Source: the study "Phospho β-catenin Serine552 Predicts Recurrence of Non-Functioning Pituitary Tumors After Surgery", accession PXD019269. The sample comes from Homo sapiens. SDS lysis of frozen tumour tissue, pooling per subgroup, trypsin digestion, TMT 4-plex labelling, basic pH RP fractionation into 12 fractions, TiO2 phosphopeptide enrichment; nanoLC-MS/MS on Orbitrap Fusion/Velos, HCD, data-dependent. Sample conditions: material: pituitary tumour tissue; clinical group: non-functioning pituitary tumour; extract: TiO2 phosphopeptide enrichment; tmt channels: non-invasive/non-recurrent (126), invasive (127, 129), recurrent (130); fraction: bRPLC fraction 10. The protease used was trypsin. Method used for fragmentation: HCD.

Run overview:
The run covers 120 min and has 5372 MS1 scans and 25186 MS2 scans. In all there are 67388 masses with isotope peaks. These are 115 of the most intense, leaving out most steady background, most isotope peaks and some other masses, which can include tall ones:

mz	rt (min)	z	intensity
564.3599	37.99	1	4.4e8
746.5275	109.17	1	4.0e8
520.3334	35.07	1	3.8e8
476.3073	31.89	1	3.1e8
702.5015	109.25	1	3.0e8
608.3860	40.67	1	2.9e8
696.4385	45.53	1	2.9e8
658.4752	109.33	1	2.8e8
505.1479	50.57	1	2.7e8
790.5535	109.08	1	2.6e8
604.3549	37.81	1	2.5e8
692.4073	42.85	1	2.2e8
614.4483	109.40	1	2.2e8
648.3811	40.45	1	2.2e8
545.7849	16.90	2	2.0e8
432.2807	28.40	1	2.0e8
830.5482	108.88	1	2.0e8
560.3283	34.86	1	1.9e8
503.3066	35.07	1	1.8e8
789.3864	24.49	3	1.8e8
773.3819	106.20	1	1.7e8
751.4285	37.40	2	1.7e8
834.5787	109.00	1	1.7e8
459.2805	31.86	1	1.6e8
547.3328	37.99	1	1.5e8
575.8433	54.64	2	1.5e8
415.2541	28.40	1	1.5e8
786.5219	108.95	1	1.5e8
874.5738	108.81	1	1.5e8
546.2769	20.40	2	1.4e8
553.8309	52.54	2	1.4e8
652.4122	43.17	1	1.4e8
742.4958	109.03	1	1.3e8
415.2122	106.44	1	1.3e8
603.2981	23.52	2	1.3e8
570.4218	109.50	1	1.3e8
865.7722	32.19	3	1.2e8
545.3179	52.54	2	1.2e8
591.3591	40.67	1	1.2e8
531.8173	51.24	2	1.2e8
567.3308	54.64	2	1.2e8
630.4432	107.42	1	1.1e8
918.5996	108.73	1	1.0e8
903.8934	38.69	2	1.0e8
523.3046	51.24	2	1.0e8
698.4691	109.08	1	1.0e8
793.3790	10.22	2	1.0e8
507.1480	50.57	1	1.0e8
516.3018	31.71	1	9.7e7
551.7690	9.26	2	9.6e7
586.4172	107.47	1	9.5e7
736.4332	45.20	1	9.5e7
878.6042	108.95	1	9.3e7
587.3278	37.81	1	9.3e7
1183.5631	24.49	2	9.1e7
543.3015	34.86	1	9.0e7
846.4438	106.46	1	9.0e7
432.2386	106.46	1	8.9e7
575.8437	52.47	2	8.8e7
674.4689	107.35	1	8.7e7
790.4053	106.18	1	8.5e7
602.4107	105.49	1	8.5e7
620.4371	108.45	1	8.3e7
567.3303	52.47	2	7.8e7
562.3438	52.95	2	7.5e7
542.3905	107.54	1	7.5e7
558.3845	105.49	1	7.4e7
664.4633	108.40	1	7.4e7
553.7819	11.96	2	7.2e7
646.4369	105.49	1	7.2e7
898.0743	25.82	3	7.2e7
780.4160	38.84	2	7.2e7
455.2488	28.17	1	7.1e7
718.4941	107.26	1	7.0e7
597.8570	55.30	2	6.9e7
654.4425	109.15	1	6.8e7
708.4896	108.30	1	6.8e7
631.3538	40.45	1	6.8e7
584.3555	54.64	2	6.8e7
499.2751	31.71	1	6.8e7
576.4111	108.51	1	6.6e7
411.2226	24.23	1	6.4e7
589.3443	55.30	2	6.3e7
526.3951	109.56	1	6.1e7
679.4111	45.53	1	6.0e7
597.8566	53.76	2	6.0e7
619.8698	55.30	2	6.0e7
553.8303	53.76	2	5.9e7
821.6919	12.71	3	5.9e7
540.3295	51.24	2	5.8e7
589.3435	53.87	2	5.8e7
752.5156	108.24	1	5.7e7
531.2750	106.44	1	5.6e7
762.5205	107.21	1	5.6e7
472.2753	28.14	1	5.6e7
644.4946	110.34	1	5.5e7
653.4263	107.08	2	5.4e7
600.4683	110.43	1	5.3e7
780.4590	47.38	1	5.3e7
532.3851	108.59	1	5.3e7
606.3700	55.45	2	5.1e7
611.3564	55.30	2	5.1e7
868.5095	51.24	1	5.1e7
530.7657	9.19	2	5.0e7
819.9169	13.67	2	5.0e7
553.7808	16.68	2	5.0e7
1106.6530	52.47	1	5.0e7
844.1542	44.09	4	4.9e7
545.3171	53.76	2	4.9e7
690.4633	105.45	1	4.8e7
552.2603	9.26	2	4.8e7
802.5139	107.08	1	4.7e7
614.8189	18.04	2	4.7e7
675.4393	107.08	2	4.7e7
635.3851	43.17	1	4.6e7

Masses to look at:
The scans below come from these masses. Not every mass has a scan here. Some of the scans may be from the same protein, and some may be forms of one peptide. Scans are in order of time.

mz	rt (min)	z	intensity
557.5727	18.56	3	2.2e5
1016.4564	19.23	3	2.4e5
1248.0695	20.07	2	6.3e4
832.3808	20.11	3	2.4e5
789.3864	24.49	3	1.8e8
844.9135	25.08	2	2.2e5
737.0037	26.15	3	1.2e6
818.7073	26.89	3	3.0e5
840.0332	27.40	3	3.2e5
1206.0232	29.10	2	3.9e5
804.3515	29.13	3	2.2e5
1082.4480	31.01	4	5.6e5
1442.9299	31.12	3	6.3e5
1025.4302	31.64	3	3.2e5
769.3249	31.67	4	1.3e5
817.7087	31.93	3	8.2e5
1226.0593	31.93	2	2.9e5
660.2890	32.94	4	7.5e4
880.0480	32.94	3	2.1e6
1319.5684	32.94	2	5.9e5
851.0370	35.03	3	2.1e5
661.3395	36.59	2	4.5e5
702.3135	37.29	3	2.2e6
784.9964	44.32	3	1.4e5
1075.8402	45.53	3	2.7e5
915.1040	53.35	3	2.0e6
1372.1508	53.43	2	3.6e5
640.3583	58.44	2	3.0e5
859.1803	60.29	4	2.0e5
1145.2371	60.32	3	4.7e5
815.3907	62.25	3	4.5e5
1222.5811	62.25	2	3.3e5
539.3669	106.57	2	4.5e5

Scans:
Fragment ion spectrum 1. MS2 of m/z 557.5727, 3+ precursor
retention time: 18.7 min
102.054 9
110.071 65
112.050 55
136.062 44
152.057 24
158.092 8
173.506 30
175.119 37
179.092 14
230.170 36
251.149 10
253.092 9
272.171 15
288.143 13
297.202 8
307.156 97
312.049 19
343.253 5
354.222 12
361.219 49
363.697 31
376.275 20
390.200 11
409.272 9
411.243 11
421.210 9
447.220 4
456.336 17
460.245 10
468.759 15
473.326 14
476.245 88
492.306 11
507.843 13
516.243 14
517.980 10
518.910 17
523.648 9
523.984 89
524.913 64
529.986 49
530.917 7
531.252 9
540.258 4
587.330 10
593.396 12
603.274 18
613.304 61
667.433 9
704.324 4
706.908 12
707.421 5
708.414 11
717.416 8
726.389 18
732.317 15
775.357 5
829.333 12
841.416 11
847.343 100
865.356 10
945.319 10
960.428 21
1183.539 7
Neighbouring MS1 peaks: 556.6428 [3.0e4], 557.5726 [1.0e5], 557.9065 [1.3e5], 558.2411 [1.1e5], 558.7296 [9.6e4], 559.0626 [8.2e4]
Identified fragments:
y1 175.119
y3 361.219
y4 476.245
y5 613.304
y5²⁺ 307.156
y6 726.389
y6²⁺ 363.697
y7 841.416
y7²⁺ 421.210
b1 390.200
b2 447.220
b6 945.319
y1-NH3 158.092
y11-H3PO4 1183.539
b3-H3PO4 516.243
b4-H3PO4 603.274
b5-H3PO4 732.317
b6-H3PO4 847.343
b7-H3PO4 960.428
precursor-H3PO4³⁺ 524.913
internal LH 251.149
internal HD 253.092
immonium E 102.054
immonium H 110.071
intact tag 230.170
Candidates:
1) [+229.1629]-C[+57.0215]GS[+79.9663]SEDLHDSVR 0.85
2) [+229.1629]-C[+57.0215]GSS[+79.9663]EDLHDSVR 0.15
Protein: Hepatoma-derived growth factor-related protein 2 (HDGFL2, Q7Z4V5)

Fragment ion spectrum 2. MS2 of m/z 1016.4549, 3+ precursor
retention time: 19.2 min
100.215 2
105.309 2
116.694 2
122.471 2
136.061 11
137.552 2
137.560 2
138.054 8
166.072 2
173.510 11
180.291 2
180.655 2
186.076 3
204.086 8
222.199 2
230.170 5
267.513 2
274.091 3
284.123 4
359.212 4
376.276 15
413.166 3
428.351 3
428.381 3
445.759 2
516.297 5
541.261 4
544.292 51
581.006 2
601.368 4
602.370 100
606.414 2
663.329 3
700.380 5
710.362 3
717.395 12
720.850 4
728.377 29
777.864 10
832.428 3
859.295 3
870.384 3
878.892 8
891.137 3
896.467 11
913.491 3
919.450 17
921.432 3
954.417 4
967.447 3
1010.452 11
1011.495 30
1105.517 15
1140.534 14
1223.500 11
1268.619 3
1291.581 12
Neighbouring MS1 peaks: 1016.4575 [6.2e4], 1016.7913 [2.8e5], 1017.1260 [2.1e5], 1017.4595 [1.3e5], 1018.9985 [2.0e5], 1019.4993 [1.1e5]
Identified fragments:
y1 376.276
y3 602.370
y4 717.395
y5 832.428
y6 919.450
y8 1105.517
y10 1291.581
b10 1268.619
b11²⁺ 663.329
b13²⁺ 777.864
b15²⁺ 878.892
b22²⁺ 1223.500
b15-NH3²⁺ 870.384
precursor-H2O³⁺ 1010.452
internal PAD 284.123
internal PADE 413.166
intact tag 230.170
Candidates:
1) EGQPSPADEK[+229.1629]GNDSDGEGESDDPEK[+229.1629] 0.90
Protein: Vacuolar protein sorting-associated protein 4B (VPS4B, O75351)

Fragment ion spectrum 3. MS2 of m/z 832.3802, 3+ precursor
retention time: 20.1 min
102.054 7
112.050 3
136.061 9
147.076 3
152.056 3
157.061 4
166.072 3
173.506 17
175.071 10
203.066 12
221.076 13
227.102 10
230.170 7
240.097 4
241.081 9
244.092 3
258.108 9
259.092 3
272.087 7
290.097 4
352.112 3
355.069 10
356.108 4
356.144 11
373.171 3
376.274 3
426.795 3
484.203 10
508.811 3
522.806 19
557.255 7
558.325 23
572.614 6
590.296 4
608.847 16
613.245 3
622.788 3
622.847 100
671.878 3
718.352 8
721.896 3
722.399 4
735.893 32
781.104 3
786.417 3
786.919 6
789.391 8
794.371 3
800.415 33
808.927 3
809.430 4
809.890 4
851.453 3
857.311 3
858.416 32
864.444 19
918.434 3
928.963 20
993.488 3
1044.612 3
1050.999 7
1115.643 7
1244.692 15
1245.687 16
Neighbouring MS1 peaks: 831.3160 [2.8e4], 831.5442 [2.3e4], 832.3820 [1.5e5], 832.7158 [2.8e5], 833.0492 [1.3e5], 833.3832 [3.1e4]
Identified fragments:
y2 221.076
b5 1044.612
b5²⁺ 522.806
b6 1115.643
b6²⁺ 558.325
b7 1244.692
b7²⁺ 622.847
b9²⁺ 735.893
b10²⁺ 800.415
b11²⁺ 864.444
b12²⁺ 928.963
b13²⁺ 993.488
b14²⁺ 1050.999
y2-H2O 203.066
y3-H2O 290.097
internal SS-CO 147.076
internal SS-H2O 157.061
internal SS 175.071
internal EP 227.102
internal EQ-H2O 240.097
internal EE-H2O 241.081
internal EQ 258.108
internal EE 259.092
internal EPE 356.144
internal PEEQ 484.203
internal PEEQE 613.245
immonium E 102.054
intact tag 230.170
b7 M+1 1245.687
Candidates:
1) [+229.1629]-AK[+229.1629]EQEAEPEEQEEDSSSD 0.99
Protein: Microfibrillar-associated protein 1 (MFAP1, P55081)

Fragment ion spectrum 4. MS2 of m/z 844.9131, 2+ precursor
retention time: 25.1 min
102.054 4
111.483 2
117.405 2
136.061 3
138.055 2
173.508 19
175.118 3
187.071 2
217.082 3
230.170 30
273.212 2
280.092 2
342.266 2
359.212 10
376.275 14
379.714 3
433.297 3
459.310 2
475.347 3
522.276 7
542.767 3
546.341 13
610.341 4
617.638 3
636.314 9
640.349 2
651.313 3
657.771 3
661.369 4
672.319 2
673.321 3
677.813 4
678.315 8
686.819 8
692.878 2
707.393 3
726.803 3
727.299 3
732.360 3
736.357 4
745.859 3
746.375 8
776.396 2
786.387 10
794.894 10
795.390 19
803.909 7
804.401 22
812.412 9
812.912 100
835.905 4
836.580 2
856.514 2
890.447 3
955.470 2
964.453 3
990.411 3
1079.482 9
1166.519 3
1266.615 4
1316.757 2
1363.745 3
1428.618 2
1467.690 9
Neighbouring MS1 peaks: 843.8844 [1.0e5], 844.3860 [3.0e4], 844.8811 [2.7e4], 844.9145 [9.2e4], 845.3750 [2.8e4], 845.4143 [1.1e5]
Identified fragments:
y1 376.275
y3 610.341
b1 359.212
b2 522.276
b3 636.314
b6 964.453
b7 1079.482
b8 1166.519
y2-CH4SO 459.310
y3-CH4SO 546.341
y4-CH4SO 661.369
y5-CH4SO 776.396
y9-CH4SO 1266.615
precursor-CH4SO²⁺ 812.912
precursor-H2O²⁺ 835.905
immonium E 102.054
intact tag 230.170
Candidates:
1) [+229.1629]-EYNVNDDSM[+15.9949]K[+229.1629] 0.90
Protein: Helicase-like transcription factor (HLTF, Q14527)

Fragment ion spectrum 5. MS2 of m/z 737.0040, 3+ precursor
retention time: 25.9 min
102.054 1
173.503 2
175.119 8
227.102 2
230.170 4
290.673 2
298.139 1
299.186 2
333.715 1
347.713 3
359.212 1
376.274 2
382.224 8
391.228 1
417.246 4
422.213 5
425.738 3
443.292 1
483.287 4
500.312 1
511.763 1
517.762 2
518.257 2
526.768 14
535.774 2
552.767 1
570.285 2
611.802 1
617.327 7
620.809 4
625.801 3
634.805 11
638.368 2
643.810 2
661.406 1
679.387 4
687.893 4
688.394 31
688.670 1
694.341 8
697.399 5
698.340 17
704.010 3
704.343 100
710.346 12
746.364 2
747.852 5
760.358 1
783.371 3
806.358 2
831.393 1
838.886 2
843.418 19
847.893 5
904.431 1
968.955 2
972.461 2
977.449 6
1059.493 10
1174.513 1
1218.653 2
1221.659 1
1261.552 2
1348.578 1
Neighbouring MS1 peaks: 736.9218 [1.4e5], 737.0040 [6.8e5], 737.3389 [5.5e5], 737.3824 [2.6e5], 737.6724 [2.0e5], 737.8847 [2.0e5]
Identified fragments:
y1 175.119
y3 417.246
y5 617.327
y6 746.364
y7 843.418
y7²⁺ 422.213
y8 972.461
y9 1059.493
y10 1174.513
y11 1261.552
y12 1348.578
b2 443.292
b3 500.312
b4²⁺ 299.186
b5²⁺ 347.713
y15-H3PO4²⁺ 806.358
b3-NH3 483.287
b4-NH3²⁺ 290.673
b6-H3PO4²⁺ 382.224
b7-H3PO4²⁺ 425.738
b9-H3PO4²⁺ 526.768
b10-H3PO4²⁺ 570.285
b11-H3PO4²⁺ 634.805
b13-H3PO4²⁺ 747.852
b14-H3PO4²⁺ 783.371
b15-H3PO4²⁺ 847.893
b16-H3PO4²⁺ 904.431
b17-H3PO4²⁺ 968.955
precursor-H3PO4³⁺ 704.343
internal EP 227.102
internal PEA 298.139
immonium E 102.054
intact tag 230.170
Candidates:
1) [+229.1629]-GRGPPS[+79.9663]SSDSEPEAELER 0.80
2) [+229.1629]-GRGPPSS[+79.9663]SDSEPEAELER 0.20
Protein: Hepatoma-derived growth factor-related protein 2 (HDGFL2, Q7Z4V5)

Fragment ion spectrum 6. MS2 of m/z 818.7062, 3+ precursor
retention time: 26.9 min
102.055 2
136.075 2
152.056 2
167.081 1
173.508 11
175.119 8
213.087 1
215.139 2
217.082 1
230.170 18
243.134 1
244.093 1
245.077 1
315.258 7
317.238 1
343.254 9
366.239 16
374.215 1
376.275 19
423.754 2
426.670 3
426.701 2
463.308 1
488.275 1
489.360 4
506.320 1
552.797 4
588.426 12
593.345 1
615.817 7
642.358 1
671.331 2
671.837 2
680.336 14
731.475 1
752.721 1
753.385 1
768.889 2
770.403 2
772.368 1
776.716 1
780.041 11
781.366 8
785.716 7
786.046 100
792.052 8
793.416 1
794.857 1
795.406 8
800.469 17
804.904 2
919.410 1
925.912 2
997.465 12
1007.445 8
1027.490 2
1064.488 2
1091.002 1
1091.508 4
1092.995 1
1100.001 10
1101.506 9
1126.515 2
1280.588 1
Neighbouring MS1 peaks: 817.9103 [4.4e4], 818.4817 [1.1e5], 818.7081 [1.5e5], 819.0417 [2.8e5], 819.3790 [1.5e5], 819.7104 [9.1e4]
Identified fragments:
y1 175.119
y3 374.215
y4 731.475
y4²⁺ 366.239
y5²⁺ 423.754
y6²⁺ 488.275
y7²⁺ 552.797
b1 343.254
b2 506.320
b3 593.345
b5 795.406
b7 997.465
b8 1126.515
y9-H3PO4²⁺ 615.817
y10-H3PO4²⁺ 680.336
y12-H3PO4²⁺ 781.366
y15-H3PO4²⁺ 925.912
y16-H3PO4²⁺ 1007.445
b15-H3PO4²⁺ 1027.490
b16-H3PO4²⁺ 1091.508
a1 315.258
precursor-H3PO4³⁺ 786.046
internal DE-CO 217.082
internal DE 245.077
immonium E 102.055
immonium Y 136.075
intact tag 230.170
Candidates:
1) [+229.1629]-IYSSDSDEGS[+79.9663]EEDK[+229.1629]AQR 0.99
Protein: RNA polymerase-associated protein LEO1 (LEO1, Q8WVC0)

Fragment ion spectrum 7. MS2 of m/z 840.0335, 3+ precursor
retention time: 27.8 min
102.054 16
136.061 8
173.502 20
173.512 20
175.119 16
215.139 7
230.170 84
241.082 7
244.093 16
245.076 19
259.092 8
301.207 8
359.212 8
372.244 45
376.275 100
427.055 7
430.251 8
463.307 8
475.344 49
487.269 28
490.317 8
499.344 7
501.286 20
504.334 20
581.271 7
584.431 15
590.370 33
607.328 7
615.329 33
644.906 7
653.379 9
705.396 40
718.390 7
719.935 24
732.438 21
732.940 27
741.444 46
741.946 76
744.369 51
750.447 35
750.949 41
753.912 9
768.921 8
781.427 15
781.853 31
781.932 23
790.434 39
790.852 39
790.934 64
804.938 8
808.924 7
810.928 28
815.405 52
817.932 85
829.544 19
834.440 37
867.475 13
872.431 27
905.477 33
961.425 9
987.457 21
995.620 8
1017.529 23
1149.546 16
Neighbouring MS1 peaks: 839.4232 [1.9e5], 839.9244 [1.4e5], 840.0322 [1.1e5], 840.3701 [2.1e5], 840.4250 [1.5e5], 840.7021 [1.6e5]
Identified fragments:
y1 376.275
y2 475.344
y3 590.370
y4 705.396
y5 834.440
y6 905.477
y8 1149.546
b1 359.212
b2 430.251
b3 501.286
b4 615.329
b5 744.369
b6 815.405
b7 872.431
b8 987.457
internal AGD 244.093
immonium E 102.054
intact tag 230.170
Candidates:
1) [+229.1629]-EAANEAGDS[+79.9663]SQDEAEDDVK[+229.1629] 0.55
2) [+229.1629]-EAANEAGDSS[+79.9663]QDEAEDDVK[+229.1629] 0.40
Protein: DNA-directed RNA polymerase III subunit RPC5 (POLR3E, Q9NVU0)

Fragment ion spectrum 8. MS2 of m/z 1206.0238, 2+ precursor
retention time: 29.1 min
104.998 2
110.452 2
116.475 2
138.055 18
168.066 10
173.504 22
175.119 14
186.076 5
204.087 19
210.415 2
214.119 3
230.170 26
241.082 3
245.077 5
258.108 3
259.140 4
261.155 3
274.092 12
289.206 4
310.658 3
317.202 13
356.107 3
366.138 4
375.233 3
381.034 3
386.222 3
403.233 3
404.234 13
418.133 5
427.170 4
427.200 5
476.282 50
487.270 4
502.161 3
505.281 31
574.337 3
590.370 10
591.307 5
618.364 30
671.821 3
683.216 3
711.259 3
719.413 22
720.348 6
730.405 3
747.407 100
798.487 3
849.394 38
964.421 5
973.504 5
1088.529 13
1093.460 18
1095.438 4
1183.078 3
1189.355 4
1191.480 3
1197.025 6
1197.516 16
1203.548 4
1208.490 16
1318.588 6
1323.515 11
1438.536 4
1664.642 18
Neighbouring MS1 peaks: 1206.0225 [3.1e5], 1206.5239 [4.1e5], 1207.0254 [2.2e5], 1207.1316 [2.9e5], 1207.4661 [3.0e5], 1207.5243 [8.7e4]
Identified fragments:
y1 175.119
y3 375.233
y4 476.282
y5 591.307
y6 720.348
y7 849.394
y8 964.421
y9 1093.460
y10 1208.490
y11 1323.515
y12 1438.536
y14 1664.642
b1 317.202
b2 404.234
b3 505.281
b4 618.364
b5 747.407
b7 973.504
b8 1088.529
b9 1203.548
b10 1318.588
y2-NH3 259.140
y12-NH3²⁺ 711.259
b2-H2O 386.222
b3-H2O 487.270
a1 289.206
a4 590.370
a5 719.413
precursor-H2O²⁺ 1197.025
precursor-NH3²⁺ 1197.516
internal ED 245.077
intact tag 230.170
Candidates:
1) [+229.1629]-SSTLEPEDDDEDEEDTVTR 0.99
Protein: Protein eva-1 homolog B (EVA1B, Q9NVM1)

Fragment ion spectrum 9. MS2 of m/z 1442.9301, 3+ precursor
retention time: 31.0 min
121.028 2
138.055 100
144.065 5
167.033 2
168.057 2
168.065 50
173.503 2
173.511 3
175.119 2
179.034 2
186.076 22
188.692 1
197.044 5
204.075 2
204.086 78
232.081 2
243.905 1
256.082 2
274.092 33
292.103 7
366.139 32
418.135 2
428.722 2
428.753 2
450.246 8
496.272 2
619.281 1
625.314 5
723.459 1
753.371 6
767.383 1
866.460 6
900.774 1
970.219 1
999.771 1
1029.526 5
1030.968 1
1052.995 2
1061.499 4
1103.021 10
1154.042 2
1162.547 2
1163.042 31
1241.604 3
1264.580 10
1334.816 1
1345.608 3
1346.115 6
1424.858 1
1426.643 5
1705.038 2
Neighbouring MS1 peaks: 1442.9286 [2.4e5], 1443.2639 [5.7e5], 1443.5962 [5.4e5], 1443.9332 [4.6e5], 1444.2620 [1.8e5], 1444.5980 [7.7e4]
Identified fragments:
y1 175.119
y3 450.246
b2 496.272
b3 625.314
b5 753.371
b6 866.460
b7 1029.526
b9 1241.604
HexNAc fragment 138.055
HexNAc fragment 144.065
HexNAc-2H2O 168.065
HexNAc-H2O 186.076
HexNAc 204.086
NeuAc-H2O 274.092
NeuAc 292.103
HexHexNAc 366.139
Y0²⁺ 1061.499
Y1²⁺ 1163.042
Y2²⁺ 1264.580
Y3²⁺ 1345.608
Y4²⁺ 1426.643
Y3²⁺ M+1 1346.115
Candidates:
1) [+229.1629]-EHEGAIYPDN[+2204.7724]TTDFQR 0.90
Protein: Ceruloplasmin (CP, P00450)

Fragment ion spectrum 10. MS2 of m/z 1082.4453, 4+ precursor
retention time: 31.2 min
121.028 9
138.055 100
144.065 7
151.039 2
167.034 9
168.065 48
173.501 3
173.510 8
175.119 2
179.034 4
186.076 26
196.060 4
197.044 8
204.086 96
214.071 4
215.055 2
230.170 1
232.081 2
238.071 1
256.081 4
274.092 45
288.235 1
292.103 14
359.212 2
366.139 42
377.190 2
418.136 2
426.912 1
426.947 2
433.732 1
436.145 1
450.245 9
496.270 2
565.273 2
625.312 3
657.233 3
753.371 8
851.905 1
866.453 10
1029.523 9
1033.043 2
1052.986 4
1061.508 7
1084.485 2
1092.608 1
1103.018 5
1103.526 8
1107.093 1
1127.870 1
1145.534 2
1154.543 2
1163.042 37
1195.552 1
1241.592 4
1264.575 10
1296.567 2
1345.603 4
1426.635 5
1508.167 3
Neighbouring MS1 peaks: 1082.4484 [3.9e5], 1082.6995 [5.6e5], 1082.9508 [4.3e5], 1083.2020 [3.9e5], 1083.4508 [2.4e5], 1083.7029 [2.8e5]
Identified fragments:
y1 175.119
y3 450.245
y4 565.273
b1 359.212
b2 496.270
b3 625.312
b5 753.371
b5²⁺ 377.190
b6 866.453
b6²⁺ 433.732
b7 1029.523
b9 1241.592
HexNAc fragment 138.055
HexNAc fragment 144.065
HexNAc-2H2O 168.065
HexNAc-H2O 186.076
HexNAc 204.086
NeuAc-H2O 274.092
NeuAc 292.103
HexHexNAc 366.139
HexHexNAcNeuAc 657.233
Y0²⁺ 1061.508
Y1²⁺ 1163.042
Y2²⁺ 1264.575
Y3²⁺ 1345.603
Y4²⁺ 1426.635
intact tag 230.170
Candidates:
1) [+229.1629]-EHEGAIYPDN[+2204.7724]TTDFQR 0.90
Protein: Ceruloplasmin (CP, P00450)

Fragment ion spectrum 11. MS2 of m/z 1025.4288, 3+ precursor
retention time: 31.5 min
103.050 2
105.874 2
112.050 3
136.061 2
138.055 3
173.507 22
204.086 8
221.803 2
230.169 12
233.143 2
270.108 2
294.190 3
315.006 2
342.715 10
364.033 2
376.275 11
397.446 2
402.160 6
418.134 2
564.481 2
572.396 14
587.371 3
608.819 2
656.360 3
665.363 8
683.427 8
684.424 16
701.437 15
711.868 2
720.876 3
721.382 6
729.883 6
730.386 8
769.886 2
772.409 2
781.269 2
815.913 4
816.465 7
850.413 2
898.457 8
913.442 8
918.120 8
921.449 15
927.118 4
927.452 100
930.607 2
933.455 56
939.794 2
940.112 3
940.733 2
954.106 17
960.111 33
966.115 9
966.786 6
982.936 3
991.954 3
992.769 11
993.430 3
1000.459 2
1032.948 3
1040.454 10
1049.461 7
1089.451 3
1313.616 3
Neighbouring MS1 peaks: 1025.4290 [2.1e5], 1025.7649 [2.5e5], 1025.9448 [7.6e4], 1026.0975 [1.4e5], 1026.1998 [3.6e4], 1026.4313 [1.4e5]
Identified fragments:
y1 376.275
y3 572.396
y4 701.437
y5 816.465
y8²⁺ 608.819
y9²⁺ 665.363
y10²⁺ 729.883
y12²⁺ 815.913
b5 772.409
y4-H2O 683.427
y9-H2O²⁺ 656.360
y10-H2O²⁺ 720.876
y13-H3PO4²⁺ 850.413
b7-H3PO4 898.457
precursor-H3PO4³⁺ 992.769
intact tag 230.169
y10²⁺ M+1 730.386
Candidates:
1) [+229.1629]-GEAERGS[+79.9663]GGS[+79.9663]S[+79.9663]GDELREDDEPVK[+229.1629] 0.95
Protein: Hepatoma-derived growth factor-related protein 2 (HDGFL2, Q7Z4V5)

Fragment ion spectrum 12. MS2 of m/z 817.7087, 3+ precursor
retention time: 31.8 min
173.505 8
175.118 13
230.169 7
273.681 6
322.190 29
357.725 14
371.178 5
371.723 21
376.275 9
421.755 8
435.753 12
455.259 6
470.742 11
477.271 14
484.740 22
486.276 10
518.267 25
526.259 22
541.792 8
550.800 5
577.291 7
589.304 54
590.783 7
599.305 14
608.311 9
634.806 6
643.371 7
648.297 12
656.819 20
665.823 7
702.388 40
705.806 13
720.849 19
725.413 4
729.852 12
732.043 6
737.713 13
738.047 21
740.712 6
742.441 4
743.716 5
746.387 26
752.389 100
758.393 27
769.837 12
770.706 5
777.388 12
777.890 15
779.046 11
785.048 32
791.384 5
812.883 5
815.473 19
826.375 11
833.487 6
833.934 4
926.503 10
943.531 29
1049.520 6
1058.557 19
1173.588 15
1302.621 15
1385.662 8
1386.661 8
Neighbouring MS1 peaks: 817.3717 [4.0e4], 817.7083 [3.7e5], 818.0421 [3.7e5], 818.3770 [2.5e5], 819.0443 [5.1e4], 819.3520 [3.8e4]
Identified fragments:
y1 175.118
y5 518.267
y6 589.304
y7 702.388
y8 815.473
y9 943.531
y10 1058.557
y11 1173.588
y12 1302.621
b4²⁺ 371.178
b6²⁺ 484.740
y9-NH3 926.503
y13-H3PO4 1385.662
b4-H3PO4 643.371
b4-H3PO4²⁺ 322.190
b5-H3PO4 742.441
b5-H3PO4²⁺ 371.723
b6-H3PO4²⁺ 435.753
b7-H3PO4²⁺ 526.259
b8-H3PO4²⁺ 590.783
b9-H3PO4²⁺ 648.297
b10-H3PO4²⁺ 705.806
b11-H3PO4²⁺ 769.837
b12-H3PO4²⁺ 826.375
precursor-H3PO4³⁺ 785.048
intact tag 230.169
y13-H3PO4 M+1 1386.661
Candidates:
1) [+229.1629]-S[+79.9663]RTSVQT[+79.9663]EDDQLIAGQSAR 0.65
2) [+229.1629]-SRTS[+79.9663]VQT[+79.9663]EDDQLIAGQSAR 0.25
3) [+229.1629]-SRT[+79.9663]SVQT[+79.9663]EDDQLIAGQSAR 0.05
Protein: Catenin alpha-2 (CTNNA2, P26232) (or a close relative)

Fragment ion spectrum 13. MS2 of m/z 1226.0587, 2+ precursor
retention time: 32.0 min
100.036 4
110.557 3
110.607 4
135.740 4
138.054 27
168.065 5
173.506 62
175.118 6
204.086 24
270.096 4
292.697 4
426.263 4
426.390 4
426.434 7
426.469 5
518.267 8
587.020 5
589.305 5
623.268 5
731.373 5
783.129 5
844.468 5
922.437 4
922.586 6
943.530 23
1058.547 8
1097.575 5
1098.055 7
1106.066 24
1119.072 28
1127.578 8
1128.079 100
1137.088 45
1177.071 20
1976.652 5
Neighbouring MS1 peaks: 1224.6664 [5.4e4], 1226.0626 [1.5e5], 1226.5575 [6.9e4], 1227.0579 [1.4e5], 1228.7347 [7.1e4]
Identified fragments:
y1 175.118
y5 518.267
y6 589.305
y9 943.530
precursor-H3PO4²⁺ 1177.071
Candidates:
1) [+229.1629]-S[+79.9663]RTS[+79.9663]VQTEDDQLIAGQSAR 0.30
2) [+229.1629]-S[+79.9663]RTSVQT[+79.9663]EDDQLIAGQSAR 0.15
3) [+229.1629]-SRTS[+79.9663]VQT[+79.9663]EDDQLIAGQSAR 0.15
4) [+229.1629]-S[+79.9663]RT[+79.9663]SVQTEDDQLIAGQSAR 0.10
5) other 0.30
Protein: Catenin alpha-2 (CTNNA2, P26232) (or a close relative), if the peptide is right

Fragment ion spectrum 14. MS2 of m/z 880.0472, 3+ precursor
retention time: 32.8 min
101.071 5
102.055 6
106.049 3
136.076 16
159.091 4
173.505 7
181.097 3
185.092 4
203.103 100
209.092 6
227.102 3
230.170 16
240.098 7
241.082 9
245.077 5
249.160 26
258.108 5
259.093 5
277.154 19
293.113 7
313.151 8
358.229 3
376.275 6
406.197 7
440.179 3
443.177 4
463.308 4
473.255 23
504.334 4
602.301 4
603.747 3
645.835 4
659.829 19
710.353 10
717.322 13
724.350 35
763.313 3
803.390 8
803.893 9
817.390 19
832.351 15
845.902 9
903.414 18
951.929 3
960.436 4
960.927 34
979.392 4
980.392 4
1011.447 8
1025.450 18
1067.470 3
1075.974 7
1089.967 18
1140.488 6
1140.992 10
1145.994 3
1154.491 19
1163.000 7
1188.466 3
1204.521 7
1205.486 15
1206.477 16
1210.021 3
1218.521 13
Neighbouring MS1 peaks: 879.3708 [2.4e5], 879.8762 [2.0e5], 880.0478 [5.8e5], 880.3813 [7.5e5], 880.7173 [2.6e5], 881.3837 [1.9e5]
Identified fragments:
y1 106.049
y2 203.103
b2 358.229
b3 473.255
b4 602.301
b5 717.322
b6 832.351
b8²⁺ 659.829
b9²⁺ 724.350
b10²⁺ 817.390
b11²⁺ 845.902
b12²⁺ 903.414
b13²⁺ 960.927
b14²⁺ 1025.450
b15²⁺ 1089.967
b16²⁺ 1154.491
b17²⁺ 1218.521
y2-H2O 185.092
y3-H2O 313.151
y4-NH3 443.177
b13-H2O²⁺ 951.929
internal EQ-H2O 240.098
internal EE-H2O 241.082
internal DE 245.077
internal EQ 258.108
internal EE 259.093
immonium Q 101.071
immonium E 102.055
immonium W 159.091
intact tag 230.170
Candidates:
1) [+229.1629]-GADEDDEK[+229.1629]EWGDDEEEQPS 0.99
Protein: Spliceosome associated factor 3, U4/U6 recycling protein (SART3, Q15020)

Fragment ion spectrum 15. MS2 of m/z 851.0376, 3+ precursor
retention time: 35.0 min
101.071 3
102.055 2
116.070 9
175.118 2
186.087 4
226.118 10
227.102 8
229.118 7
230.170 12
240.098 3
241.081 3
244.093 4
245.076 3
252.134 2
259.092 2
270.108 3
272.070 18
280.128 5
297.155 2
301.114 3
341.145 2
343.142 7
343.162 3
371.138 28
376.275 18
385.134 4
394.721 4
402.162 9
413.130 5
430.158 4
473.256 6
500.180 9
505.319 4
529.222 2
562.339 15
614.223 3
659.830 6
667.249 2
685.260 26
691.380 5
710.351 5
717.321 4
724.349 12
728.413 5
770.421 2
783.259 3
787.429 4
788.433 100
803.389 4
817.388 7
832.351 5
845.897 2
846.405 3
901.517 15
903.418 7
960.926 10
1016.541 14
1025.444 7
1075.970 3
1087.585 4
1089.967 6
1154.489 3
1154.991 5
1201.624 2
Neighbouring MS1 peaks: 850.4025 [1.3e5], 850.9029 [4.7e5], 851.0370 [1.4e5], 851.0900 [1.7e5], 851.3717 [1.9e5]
Relative to scan 14, the neutral mass is about 87.03 Da lighter. The peaks in common include scan 14's b9²⁺, b10²⁺, b11²⁺, b12²⁺, b13²⁺, b14²⁺, b15²⁺ and b16²⁺. Moved by the same mass: that scan's y2 to 116.070 (y1 here).
Identified fragments:
y1 116.070
b3 473.256
b5 717.321
b6 832.351
b8²⁺ 659.830
b9²⁺ 724.349
b10²⁺ 817.388
b11²⁺ 845.897
b12²⁺ 903.418
b13²⁺ 960.926
b14²⁺ 1025.444
b15²⁺ 1089.967
b16²⁺ 1154.489
y2-H2O 226.118
y2-NH3 227.102
y5-NH3 614.223
immonium Q 101.071
immonium E 102.055
intact tag 230.170
b11²⁺ M+1 846.405
b16²⁺ M+1 1154.991
Candidates:
1) [+229.1629]-GADEDDEK[+229.1629]EWGDDEEEQP 0.99
Protein: Spliceosome associated factor 3, U4/U6 recycling protein (SART3, Q15020)

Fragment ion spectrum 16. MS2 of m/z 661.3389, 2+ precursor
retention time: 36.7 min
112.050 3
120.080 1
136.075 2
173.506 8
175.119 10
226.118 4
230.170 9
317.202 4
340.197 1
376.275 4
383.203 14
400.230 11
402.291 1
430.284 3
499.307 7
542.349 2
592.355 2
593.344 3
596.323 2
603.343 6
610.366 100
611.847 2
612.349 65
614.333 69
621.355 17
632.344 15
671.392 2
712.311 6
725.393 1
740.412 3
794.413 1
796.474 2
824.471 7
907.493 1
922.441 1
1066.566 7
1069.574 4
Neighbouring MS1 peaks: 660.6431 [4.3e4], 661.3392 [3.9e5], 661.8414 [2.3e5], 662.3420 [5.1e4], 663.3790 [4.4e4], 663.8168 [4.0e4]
Identified fragments:
y1 175.119
y3 400.230
y5 610.366
y6 725.393
b1 317.202
b2 430.284
b4 712.311
b6 922.441
y3-NH3 383.203
y5-NH3 593.344
y7-H3PO4 794.413
y8-H3PO4 907.493
b3-H3PO4 499.307
b4-H3PO4 614.333
b6-H3PO4 824.471
a2 402.291
precursor-H3PO4²⁺ 612.349
internal PQ 226.118
intact tag 230.170
Candidates:
1) [+229.1629]-SLS[+79.9663]DPIPQR 0.99
Protein: Rho guanine nucleotide exchange factor 17 (ARHGEF17, Q96PE2)

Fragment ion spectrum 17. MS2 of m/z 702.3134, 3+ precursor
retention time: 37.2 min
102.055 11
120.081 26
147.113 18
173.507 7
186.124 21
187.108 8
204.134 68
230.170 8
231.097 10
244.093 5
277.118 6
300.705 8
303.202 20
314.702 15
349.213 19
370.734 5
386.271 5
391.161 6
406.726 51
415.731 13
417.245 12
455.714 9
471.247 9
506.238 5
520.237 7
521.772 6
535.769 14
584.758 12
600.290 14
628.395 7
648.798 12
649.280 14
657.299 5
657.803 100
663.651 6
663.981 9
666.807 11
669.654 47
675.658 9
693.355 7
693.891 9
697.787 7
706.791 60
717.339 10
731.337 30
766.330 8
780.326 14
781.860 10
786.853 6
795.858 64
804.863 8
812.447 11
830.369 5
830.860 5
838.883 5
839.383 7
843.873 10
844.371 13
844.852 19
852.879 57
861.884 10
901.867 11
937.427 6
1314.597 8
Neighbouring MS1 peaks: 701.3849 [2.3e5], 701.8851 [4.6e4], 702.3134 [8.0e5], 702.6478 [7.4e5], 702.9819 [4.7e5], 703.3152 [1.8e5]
Identified fragments:
y7²⁺ 455.714
y8²⁺ 520.237
y10²⁺ 648.798
immonium E 102.055
immonium F 120.081
intact tag 230.170
Candidates:
1) [+229.1629]-DDSDFEQEDYDVRSR 0.40
2) other 0.60
Protein: Catenin alpha-2 (CTNNA2, P26232), if the peptide is right

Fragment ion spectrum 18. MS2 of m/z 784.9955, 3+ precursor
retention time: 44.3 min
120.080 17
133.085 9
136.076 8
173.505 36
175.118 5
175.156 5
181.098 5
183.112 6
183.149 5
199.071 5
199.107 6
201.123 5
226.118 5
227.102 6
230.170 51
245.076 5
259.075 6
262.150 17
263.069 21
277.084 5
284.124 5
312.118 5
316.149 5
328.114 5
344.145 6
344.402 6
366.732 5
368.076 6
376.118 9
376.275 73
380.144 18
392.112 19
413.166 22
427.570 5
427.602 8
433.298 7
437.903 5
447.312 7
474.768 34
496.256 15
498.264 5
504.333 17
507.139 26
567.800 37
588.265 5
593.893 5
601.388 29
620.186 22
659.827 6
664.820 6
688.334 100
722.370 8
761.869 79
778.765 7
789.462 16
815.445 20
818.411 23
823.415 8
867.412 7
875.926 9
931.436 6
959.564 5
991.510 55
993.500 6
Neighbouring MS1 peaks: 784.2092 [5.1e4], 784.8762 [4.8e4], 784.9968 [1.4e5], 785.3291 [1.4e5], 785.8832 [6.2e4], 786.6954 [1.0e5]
Identified fragments:
y1 376.275
y4²⁺ 366.732
y6²⁺ 474.768
y8²⁺ 567.800
b3 376.118
b5 620.186
y10-H3PO4²⁺ 659.827
y11-H3PO4²⁺ 688.334
y12-H3PO4²⁺ 761.869
y13-H3PO4²⁺ 818.411
y14-H3PO4²⁺ 875.926
b3-CH4SO 312.118
internal ED 245.076
internal M[+15.9949]E-H2O 259.075
internal DM[+15.9949] 263.069
internal M[+15.9949]E 277.084
internal DM[+15.9949]E 392.112
internal DM[+15.9949]ED 507.139
immonium F 120.080
intact tag 230.170
Candidates:
1) [+42.0106]-ADM[+15.9949]EDLFGS[+79.9663]DADSEAERK[+229.1629] 0.99
Protein: RNA polymerase-associated protein LEO1 (LEO1, Q8WVC0)

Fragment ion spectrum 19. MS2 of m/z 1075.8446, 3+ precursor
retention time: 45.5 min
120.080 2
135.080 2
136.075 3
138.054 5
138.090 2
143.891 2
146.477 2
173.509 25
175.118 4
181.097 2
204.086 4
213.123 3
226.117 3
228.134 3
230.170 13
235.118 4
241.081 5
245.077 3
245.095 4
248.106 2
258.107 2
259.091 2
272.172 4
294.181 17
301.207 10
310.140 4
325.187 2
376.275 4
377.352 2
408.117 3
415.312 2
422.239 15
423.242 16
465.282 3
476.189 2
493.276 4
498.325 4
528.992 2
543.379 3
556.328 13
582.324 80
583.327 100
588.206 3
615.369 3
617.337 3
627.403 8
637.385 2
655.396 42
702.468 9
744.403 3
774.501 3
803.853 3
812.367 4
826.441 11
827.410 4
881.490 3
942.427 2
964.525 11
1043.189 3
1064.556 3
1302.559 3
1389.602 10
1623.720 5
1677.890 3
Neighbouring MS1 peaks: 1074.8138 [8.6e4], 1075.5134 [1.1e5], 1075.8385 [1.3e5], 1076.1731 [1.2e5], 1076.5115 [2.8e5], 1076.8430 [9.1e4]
Identified fragments:
y1 175.118
y2 272.172
y6 827.410
y7 942.427
y10 1302.559
y11 1389.602
y13 1623.720
y13²⁺ 812.367
b1 301.207
b4 556.328
b5 655.396
b7 881.490
y13-NH3²⁺ 803.853
b5-H2O 637.385
b8-H3PO4 964.525
a5 627.403
precursor-H3PO4³⁺ 1043.189
internal PET[+79.9663] 408.117
immonium Y 136.075
intact tag 230.170
Candidates:
1) [+229.1629]-APASVPET[+79.9663]PTAVTAPHSSSWDTYYQPR 0.80
2) [+229.1629]-APASVPETPT[+79.9663]AVTAPHSSSWDTYYQPR 0.05
Protein: Phosphatidylserine lipase ABHD16A (ABHD16A, O95870)

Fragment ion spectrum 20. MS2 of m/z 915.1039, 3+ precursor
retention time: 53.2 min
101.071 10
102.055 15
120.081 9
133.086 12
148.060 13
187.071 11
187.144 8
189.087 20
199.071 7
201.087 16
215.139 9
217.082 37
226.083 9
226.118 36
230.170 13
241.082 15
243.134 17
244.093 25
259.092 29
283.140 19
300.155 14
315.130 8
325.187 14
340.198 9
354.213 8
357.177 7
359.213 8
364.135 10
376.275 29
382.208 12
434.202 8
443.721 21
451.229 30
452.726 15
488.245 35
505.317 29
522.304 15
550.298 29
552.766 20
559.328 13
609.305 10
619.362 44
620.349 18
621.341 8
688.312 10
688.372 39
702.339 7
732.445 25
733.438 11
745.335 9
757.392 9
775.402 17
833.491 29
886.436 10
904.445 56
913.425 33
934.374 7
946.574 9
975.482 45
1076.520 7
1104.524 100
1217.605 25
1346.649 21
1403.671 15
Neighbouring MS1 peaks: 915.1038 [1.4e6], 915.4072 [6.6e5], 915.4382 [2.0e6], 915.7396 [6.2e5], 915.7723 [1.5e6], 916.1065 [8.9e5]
Identified fragments:
y1 148.060
y3 364.135
y6 688.312
y7 745.335
y9 913.425
b1 359.213
b3 559.328
b4 688.372
b5 775.402
b6 904.445
b7 975.482
b8 1104.524
b9 1217.605
b10 1346.649
b11 1403.671
y2-H2O 259.092
b5-H2O 757.392
b6-H2O 886.436
internal PAG 226.118
internal GPQ 283.140
internal LEG 300.155
internal QDA 315.130
internal PQV 325.187
internal LQD 357.177
internal GPQV 382.208
internal PAGPQ 451.229
internal PAGPQV 550.298
immonium Q 101.071
immonium E 102.055
intact tag 230.170
Candidates:
1) [+229.1629]-ESLESEAELEGLQDAPAGPQVSEE 0.99
Protein: Ankyrin repeat and MYND domain-containing protein 2 (ANKMY2, Q8IV38)

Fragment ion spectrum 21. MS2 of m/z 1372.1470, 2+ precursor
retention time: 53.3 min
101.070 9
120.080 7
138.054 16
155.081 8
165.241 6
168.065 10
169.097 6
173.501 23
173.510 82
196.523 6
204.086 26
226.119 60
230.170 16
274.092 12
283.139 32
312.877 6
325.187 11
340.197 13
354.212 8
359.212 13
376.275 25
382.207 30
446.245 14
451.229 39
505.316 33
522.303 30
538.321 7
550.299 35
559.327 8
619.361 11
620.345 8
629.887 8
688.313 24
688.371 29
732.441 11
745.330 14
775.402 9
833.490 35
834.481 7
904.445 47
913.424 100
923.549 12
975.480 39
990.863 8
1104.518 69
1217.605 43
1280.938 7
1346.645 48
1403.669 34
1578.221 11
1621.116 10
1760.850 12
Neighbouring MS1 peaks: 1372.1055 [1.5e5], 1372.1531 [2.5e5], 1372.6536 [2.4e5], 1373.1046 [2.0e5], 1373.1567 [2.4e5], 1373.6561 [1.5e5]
Same neutral mass as scan 20, in a different charge state and at about the same time. Shared peaks include scan 20's b7, b8, b9, b10, b11, y6, y7 and y9.
Identified fragments:
y6 688.313
y7 745.330
y9 913.424
b1 359.212
b2 446.245
b3 559.327
b4 688.371
b5 775.402
b6 904.445
b7 975.480
b8 1104.518
b9 1217.605
b10 1346.645
b11 1403.669
internal GP 155.081
internal AP 169.097
internal PQ 226.119
internal GPQ 283.139
internal PQV 325.187
internal GPQV 382.207
internal PAGPQ 451.229
internal PAGPQV 550.299
immonium Q 101.070
intact tag 230.170
Candidates:
1) [+229.1629]-ESLESEAELEGLQDAPAGPQVSEE 0.99
Protein: Ankyrin repeat and MYND domain-containing protein 2 (ANKMY2, Q8IV38)

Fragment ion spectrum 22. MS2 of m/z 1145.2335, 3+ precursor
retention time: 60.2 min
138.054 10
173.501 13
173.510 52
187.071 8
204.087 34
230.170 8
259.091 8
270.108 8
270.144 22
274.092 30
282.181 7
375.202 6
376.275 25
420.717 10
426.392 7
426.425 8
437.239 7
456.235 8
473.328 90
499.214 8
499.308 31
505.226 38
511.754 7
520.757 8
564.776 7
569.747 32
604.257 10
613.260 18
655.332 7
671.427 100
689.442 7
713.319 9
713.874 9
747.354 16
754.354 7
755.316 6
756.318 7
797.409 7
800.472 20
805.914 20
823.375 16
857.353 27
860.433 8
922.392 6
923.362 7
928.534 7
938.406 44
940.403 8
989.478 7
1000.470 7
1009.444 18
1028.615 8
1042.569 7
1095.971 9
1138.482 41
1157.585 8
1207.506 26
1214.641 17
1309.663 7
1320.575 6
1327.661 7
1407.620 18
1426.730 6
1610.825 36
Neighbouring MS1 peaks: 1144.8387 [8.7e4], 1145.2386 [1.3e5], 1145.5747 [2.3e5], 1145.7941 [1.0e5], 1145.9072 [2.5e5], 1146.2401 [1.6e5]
Identified fragments:
y1 376.275
y2 473.328
y4 671.427
y5 800.472
y6 928.534
y7 1042.569
y9 1214.641
y11 1426.730
y11²⁺ 713.874
y13 1610.825
y13²⁺ 805.914
b5 823.375
b6 938.406
b7 1009.444
b8 1138.482
y13-NH3²⁺ 797.409
b3-H3PO4 499.308
b9-H2O 1207.506
b10-H2O 1320.575
b11-H3PO4 1327.661
b11-H2O 1407.620
internal DA 187.071
internal PDTAN 499.214
intact tag 230.170
Candidates:
1) [+229.1629]-SLS[+79.9663]PEDAESLSVLSVPSPDTANQEPTPK[+229.1629] 0.90
2) [+229.1629]-S[+79.9663]LSPEDAESLSVLSVPSPDTANQEPTPK[+229.1629] 0.10
Protein: Microtubule-associated protein 1A (MAP1A, P78559)

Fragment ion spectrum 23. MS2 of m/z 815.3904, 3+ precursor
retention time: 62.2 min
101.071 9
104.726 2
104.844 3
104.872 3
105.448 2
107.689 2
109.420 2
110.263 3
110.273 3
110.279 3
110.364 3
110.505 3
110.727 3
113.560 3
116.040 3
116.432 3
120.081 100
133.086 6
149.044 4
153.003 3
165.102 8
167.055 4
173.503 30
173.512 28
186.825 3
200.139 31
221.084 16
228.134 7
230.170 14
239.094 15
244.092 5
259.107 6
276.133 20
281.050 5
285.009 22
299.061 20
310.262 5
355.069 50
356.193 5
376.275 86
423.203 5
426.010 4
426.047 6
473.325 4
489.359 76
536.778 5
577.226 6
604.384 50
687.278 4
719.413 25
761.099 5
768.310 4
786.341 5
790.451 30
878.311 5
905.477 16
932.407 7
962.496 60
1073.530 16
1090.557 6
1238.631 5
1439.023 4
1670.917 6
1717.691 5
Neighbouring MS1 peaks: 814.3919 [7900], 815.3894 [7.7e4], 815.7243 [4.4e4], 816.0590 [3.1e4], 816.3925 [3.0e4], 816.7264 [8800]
Identified fragments:
y1 376.275
y2 489.359
y3 604.384
y4 719.413
y5 790.451
y6 905.477
y7 962.496
y8 1090.557
b2 228.134
b3 356.193
b8 932.407
y8-NH3 1073.530
y8-H2O²⁺ 536.778
b7-NH3 768.310
a2 200.139
internal QD 244.092
internal FQ 276.133
internal FFQ 423.203
immonium Q 101.071
immonium F 120.081
intact tag 230.170
Candidates:
1) NLQDAENFFQFQGDADDLK[+229.1629] 0.99
Protein: Spectrin beta chain, erythrocytic (SPTB, P11277)

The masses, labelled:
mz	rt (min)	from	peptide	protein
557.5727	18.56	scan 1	[+229.1629]-C[+57.0215]GS[+79.9663]SEDLHDSVR (site uncertain)	HDGFL2
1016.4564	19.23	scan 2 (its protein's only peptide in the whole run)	EGQPSPADEK[+229.1629]GNDSDGEGESDDPEK[+229.1629]	VPS4B (rests on one peptide)
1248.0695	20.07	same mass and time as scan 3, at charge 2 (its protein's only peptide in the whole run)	[+229.1629]-AK[+229.1629]EQEAEPEEQEEDSSSD	MFAP1 (rests on one peptide)
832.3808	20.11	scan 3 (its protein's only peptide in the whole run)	[+229.1629]-AK[+229.1629]EQEAEPEEQEEDSSSD	MFAP1 (rests on one peptide)
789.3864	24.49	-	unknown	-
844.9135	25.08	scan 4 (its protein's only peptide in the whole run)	[+229.1629]-EYNVNDDSM[+15.9949]K[+229.1629]	HLTF (rests on one peptide)
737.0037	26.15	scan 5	[+229.1629]-GRGPPS[+79.9663]SSDSEPEAELER (site uncertain)	HDGFL2
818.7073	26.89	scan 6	[+229.1629]-IYSSDSDEGS[+79.9663]EEDK[+229.1629]AQR	LEO1
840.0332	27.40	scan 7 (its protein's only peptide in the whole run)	[+229.1629]-EAANEAGDS[+79.9663]SQDEAEDDVK[+229.1629] (site uncertain)	POLR3E (rests on one peptide)
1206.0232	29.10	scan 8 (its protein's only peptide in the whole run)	[+229.1629]-SSTLEPEDDDEDEEDTVTR	EVA1B (rests on one peptide)
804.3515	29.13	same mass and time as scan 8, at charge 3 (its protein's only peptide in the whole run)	[+229.1629]-SSTLEPEDDDEDEEDTVTR	EVA1B (rests on one peptide)
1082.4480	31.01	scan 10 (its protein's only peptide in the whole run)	[+229.1629]-EHEGAIYPDN[+2204.7724]TTDFQR	CP (rests on one peptide)
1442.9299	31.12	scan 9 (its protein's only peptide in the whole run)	[+229.1629]-EHEGAIYPDN[+2204.7724]TTDFQR	CP (rests on one peptide)
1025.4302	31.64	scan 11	[+229.1629]-GEAERGS[+79.9663]GGS[+79.9663]S[+79.9663]GDELREDDEPVK[+229.1629]	HDGFL2
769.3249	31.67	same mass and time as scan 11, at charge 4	[+229.1629]-GEAERGS[+79.9663]GGS[+79.9663]S[+79.9663]GDELREDDEPVK[+229.1629]	HDGFL2
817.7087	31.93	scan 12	[+229.1629]-S[+79.9663]RTSVQT[+79.9663]EDDQLIAGQSAR (site uncertain)	CTNNA2 (or a close relative)
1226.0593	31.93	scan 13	[+229.1629]-S[+79.9663]RTS[+79.9663]VQTEDDQLIAGQSAR (only a guess)	CTNNA2 (or a close relative), if the peptide is right
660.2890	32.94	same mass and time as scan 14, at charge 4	[+229.1629]-GADEDDEK[+229.1629]EWGDDEEEQPS	SART3
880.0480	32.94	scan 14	[+229.1629]-GADEDDEK[+229.1629]EWGDDEEEQPS	SART3
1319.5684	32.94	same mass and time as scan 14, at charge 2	[+229.1629]-GADEDDEK[+229.1629]EWGDDEEEQPS	SART3
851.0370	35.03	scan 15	[+229.1629]-GADEDDEK[+229.1629]EWGDDEEEQP	SART3
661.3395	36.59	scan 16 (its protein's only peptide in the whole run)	[+229.1629]-SLS[+79.9663]DPIPQR	ARHGEF17 (rests on one peptide)
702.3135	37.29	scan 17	[+229.1629]-DDSDFEQEDYDVRSR (only a guess)	CTNNA2, if the peptide is right
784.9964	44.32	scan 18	[+42.0106]-ADM[+15.9949]EDLFGS[+79.9663]DADSEAERK[+229.1629]	LEO1
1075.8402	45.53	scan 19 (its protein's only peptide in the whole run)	[+229.1629]-APASVPET[+79.9663]PTAVTAPHSSSWDTYYQPR (site uncertain)	ABHD16A (rests on one peptide)
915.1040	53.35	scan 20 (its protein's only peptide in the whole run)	[+229.1629]-ESLESEAELEGLQDAPAGPQVSEE	ANKMY2 (rests on one peptide)
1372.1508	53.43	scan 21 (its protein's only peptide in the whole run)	[+229.1629]-ESLESEAELEGLQDAPAGPQVSEE	ANKMY2 (rests on one peptide)
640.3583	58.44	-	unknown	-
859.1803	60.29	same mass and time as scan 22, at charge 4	[+229.1629]-SLS[+79.9663]PEDAESLSVLSVPSPDTANQEPTPK[+229.1629] (site uncertain)	MAP1A
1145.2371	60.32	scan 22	[+229.1629]-SLS[+79.9663]PEDAESLSVLSVPSPDTANQEPTPK[+229.1629] (site uncertain)	MAP1A
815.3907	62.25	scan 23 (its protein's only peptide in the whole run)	NLQDAENFFQFQGDADDLK[+229.1629]	SPTB (rests on one peptide)
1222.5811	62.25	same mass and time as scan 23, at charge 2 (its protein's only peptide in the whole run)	NLQDAENFFQFQGDADDLK[+229.1629]	SPTB (rests on one peptide)
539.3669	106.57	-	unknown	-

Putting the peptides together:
- Scans 1, 5 and 11: 3 peptides of Hepatoma-derived growth factor-related protein 2 (HDGFL2, Q7Z4V5). These scans cover residues 360-382, 390-407 and 631-642 of its 671 residues.
- Scans 6 and 18: 2 peptides of RNA polymerase-associated protein LEO1 (LEO1, Q8WVC0). These scans cover residues 2-19 and 605-621 of its 666 residues.
- Scans 14 and 15: 2 peptides of Spliceosome associated factor 3, U4/U6 recycling protein (SART3, Q15020). These scans cover residues 624-642 of its 963 residues.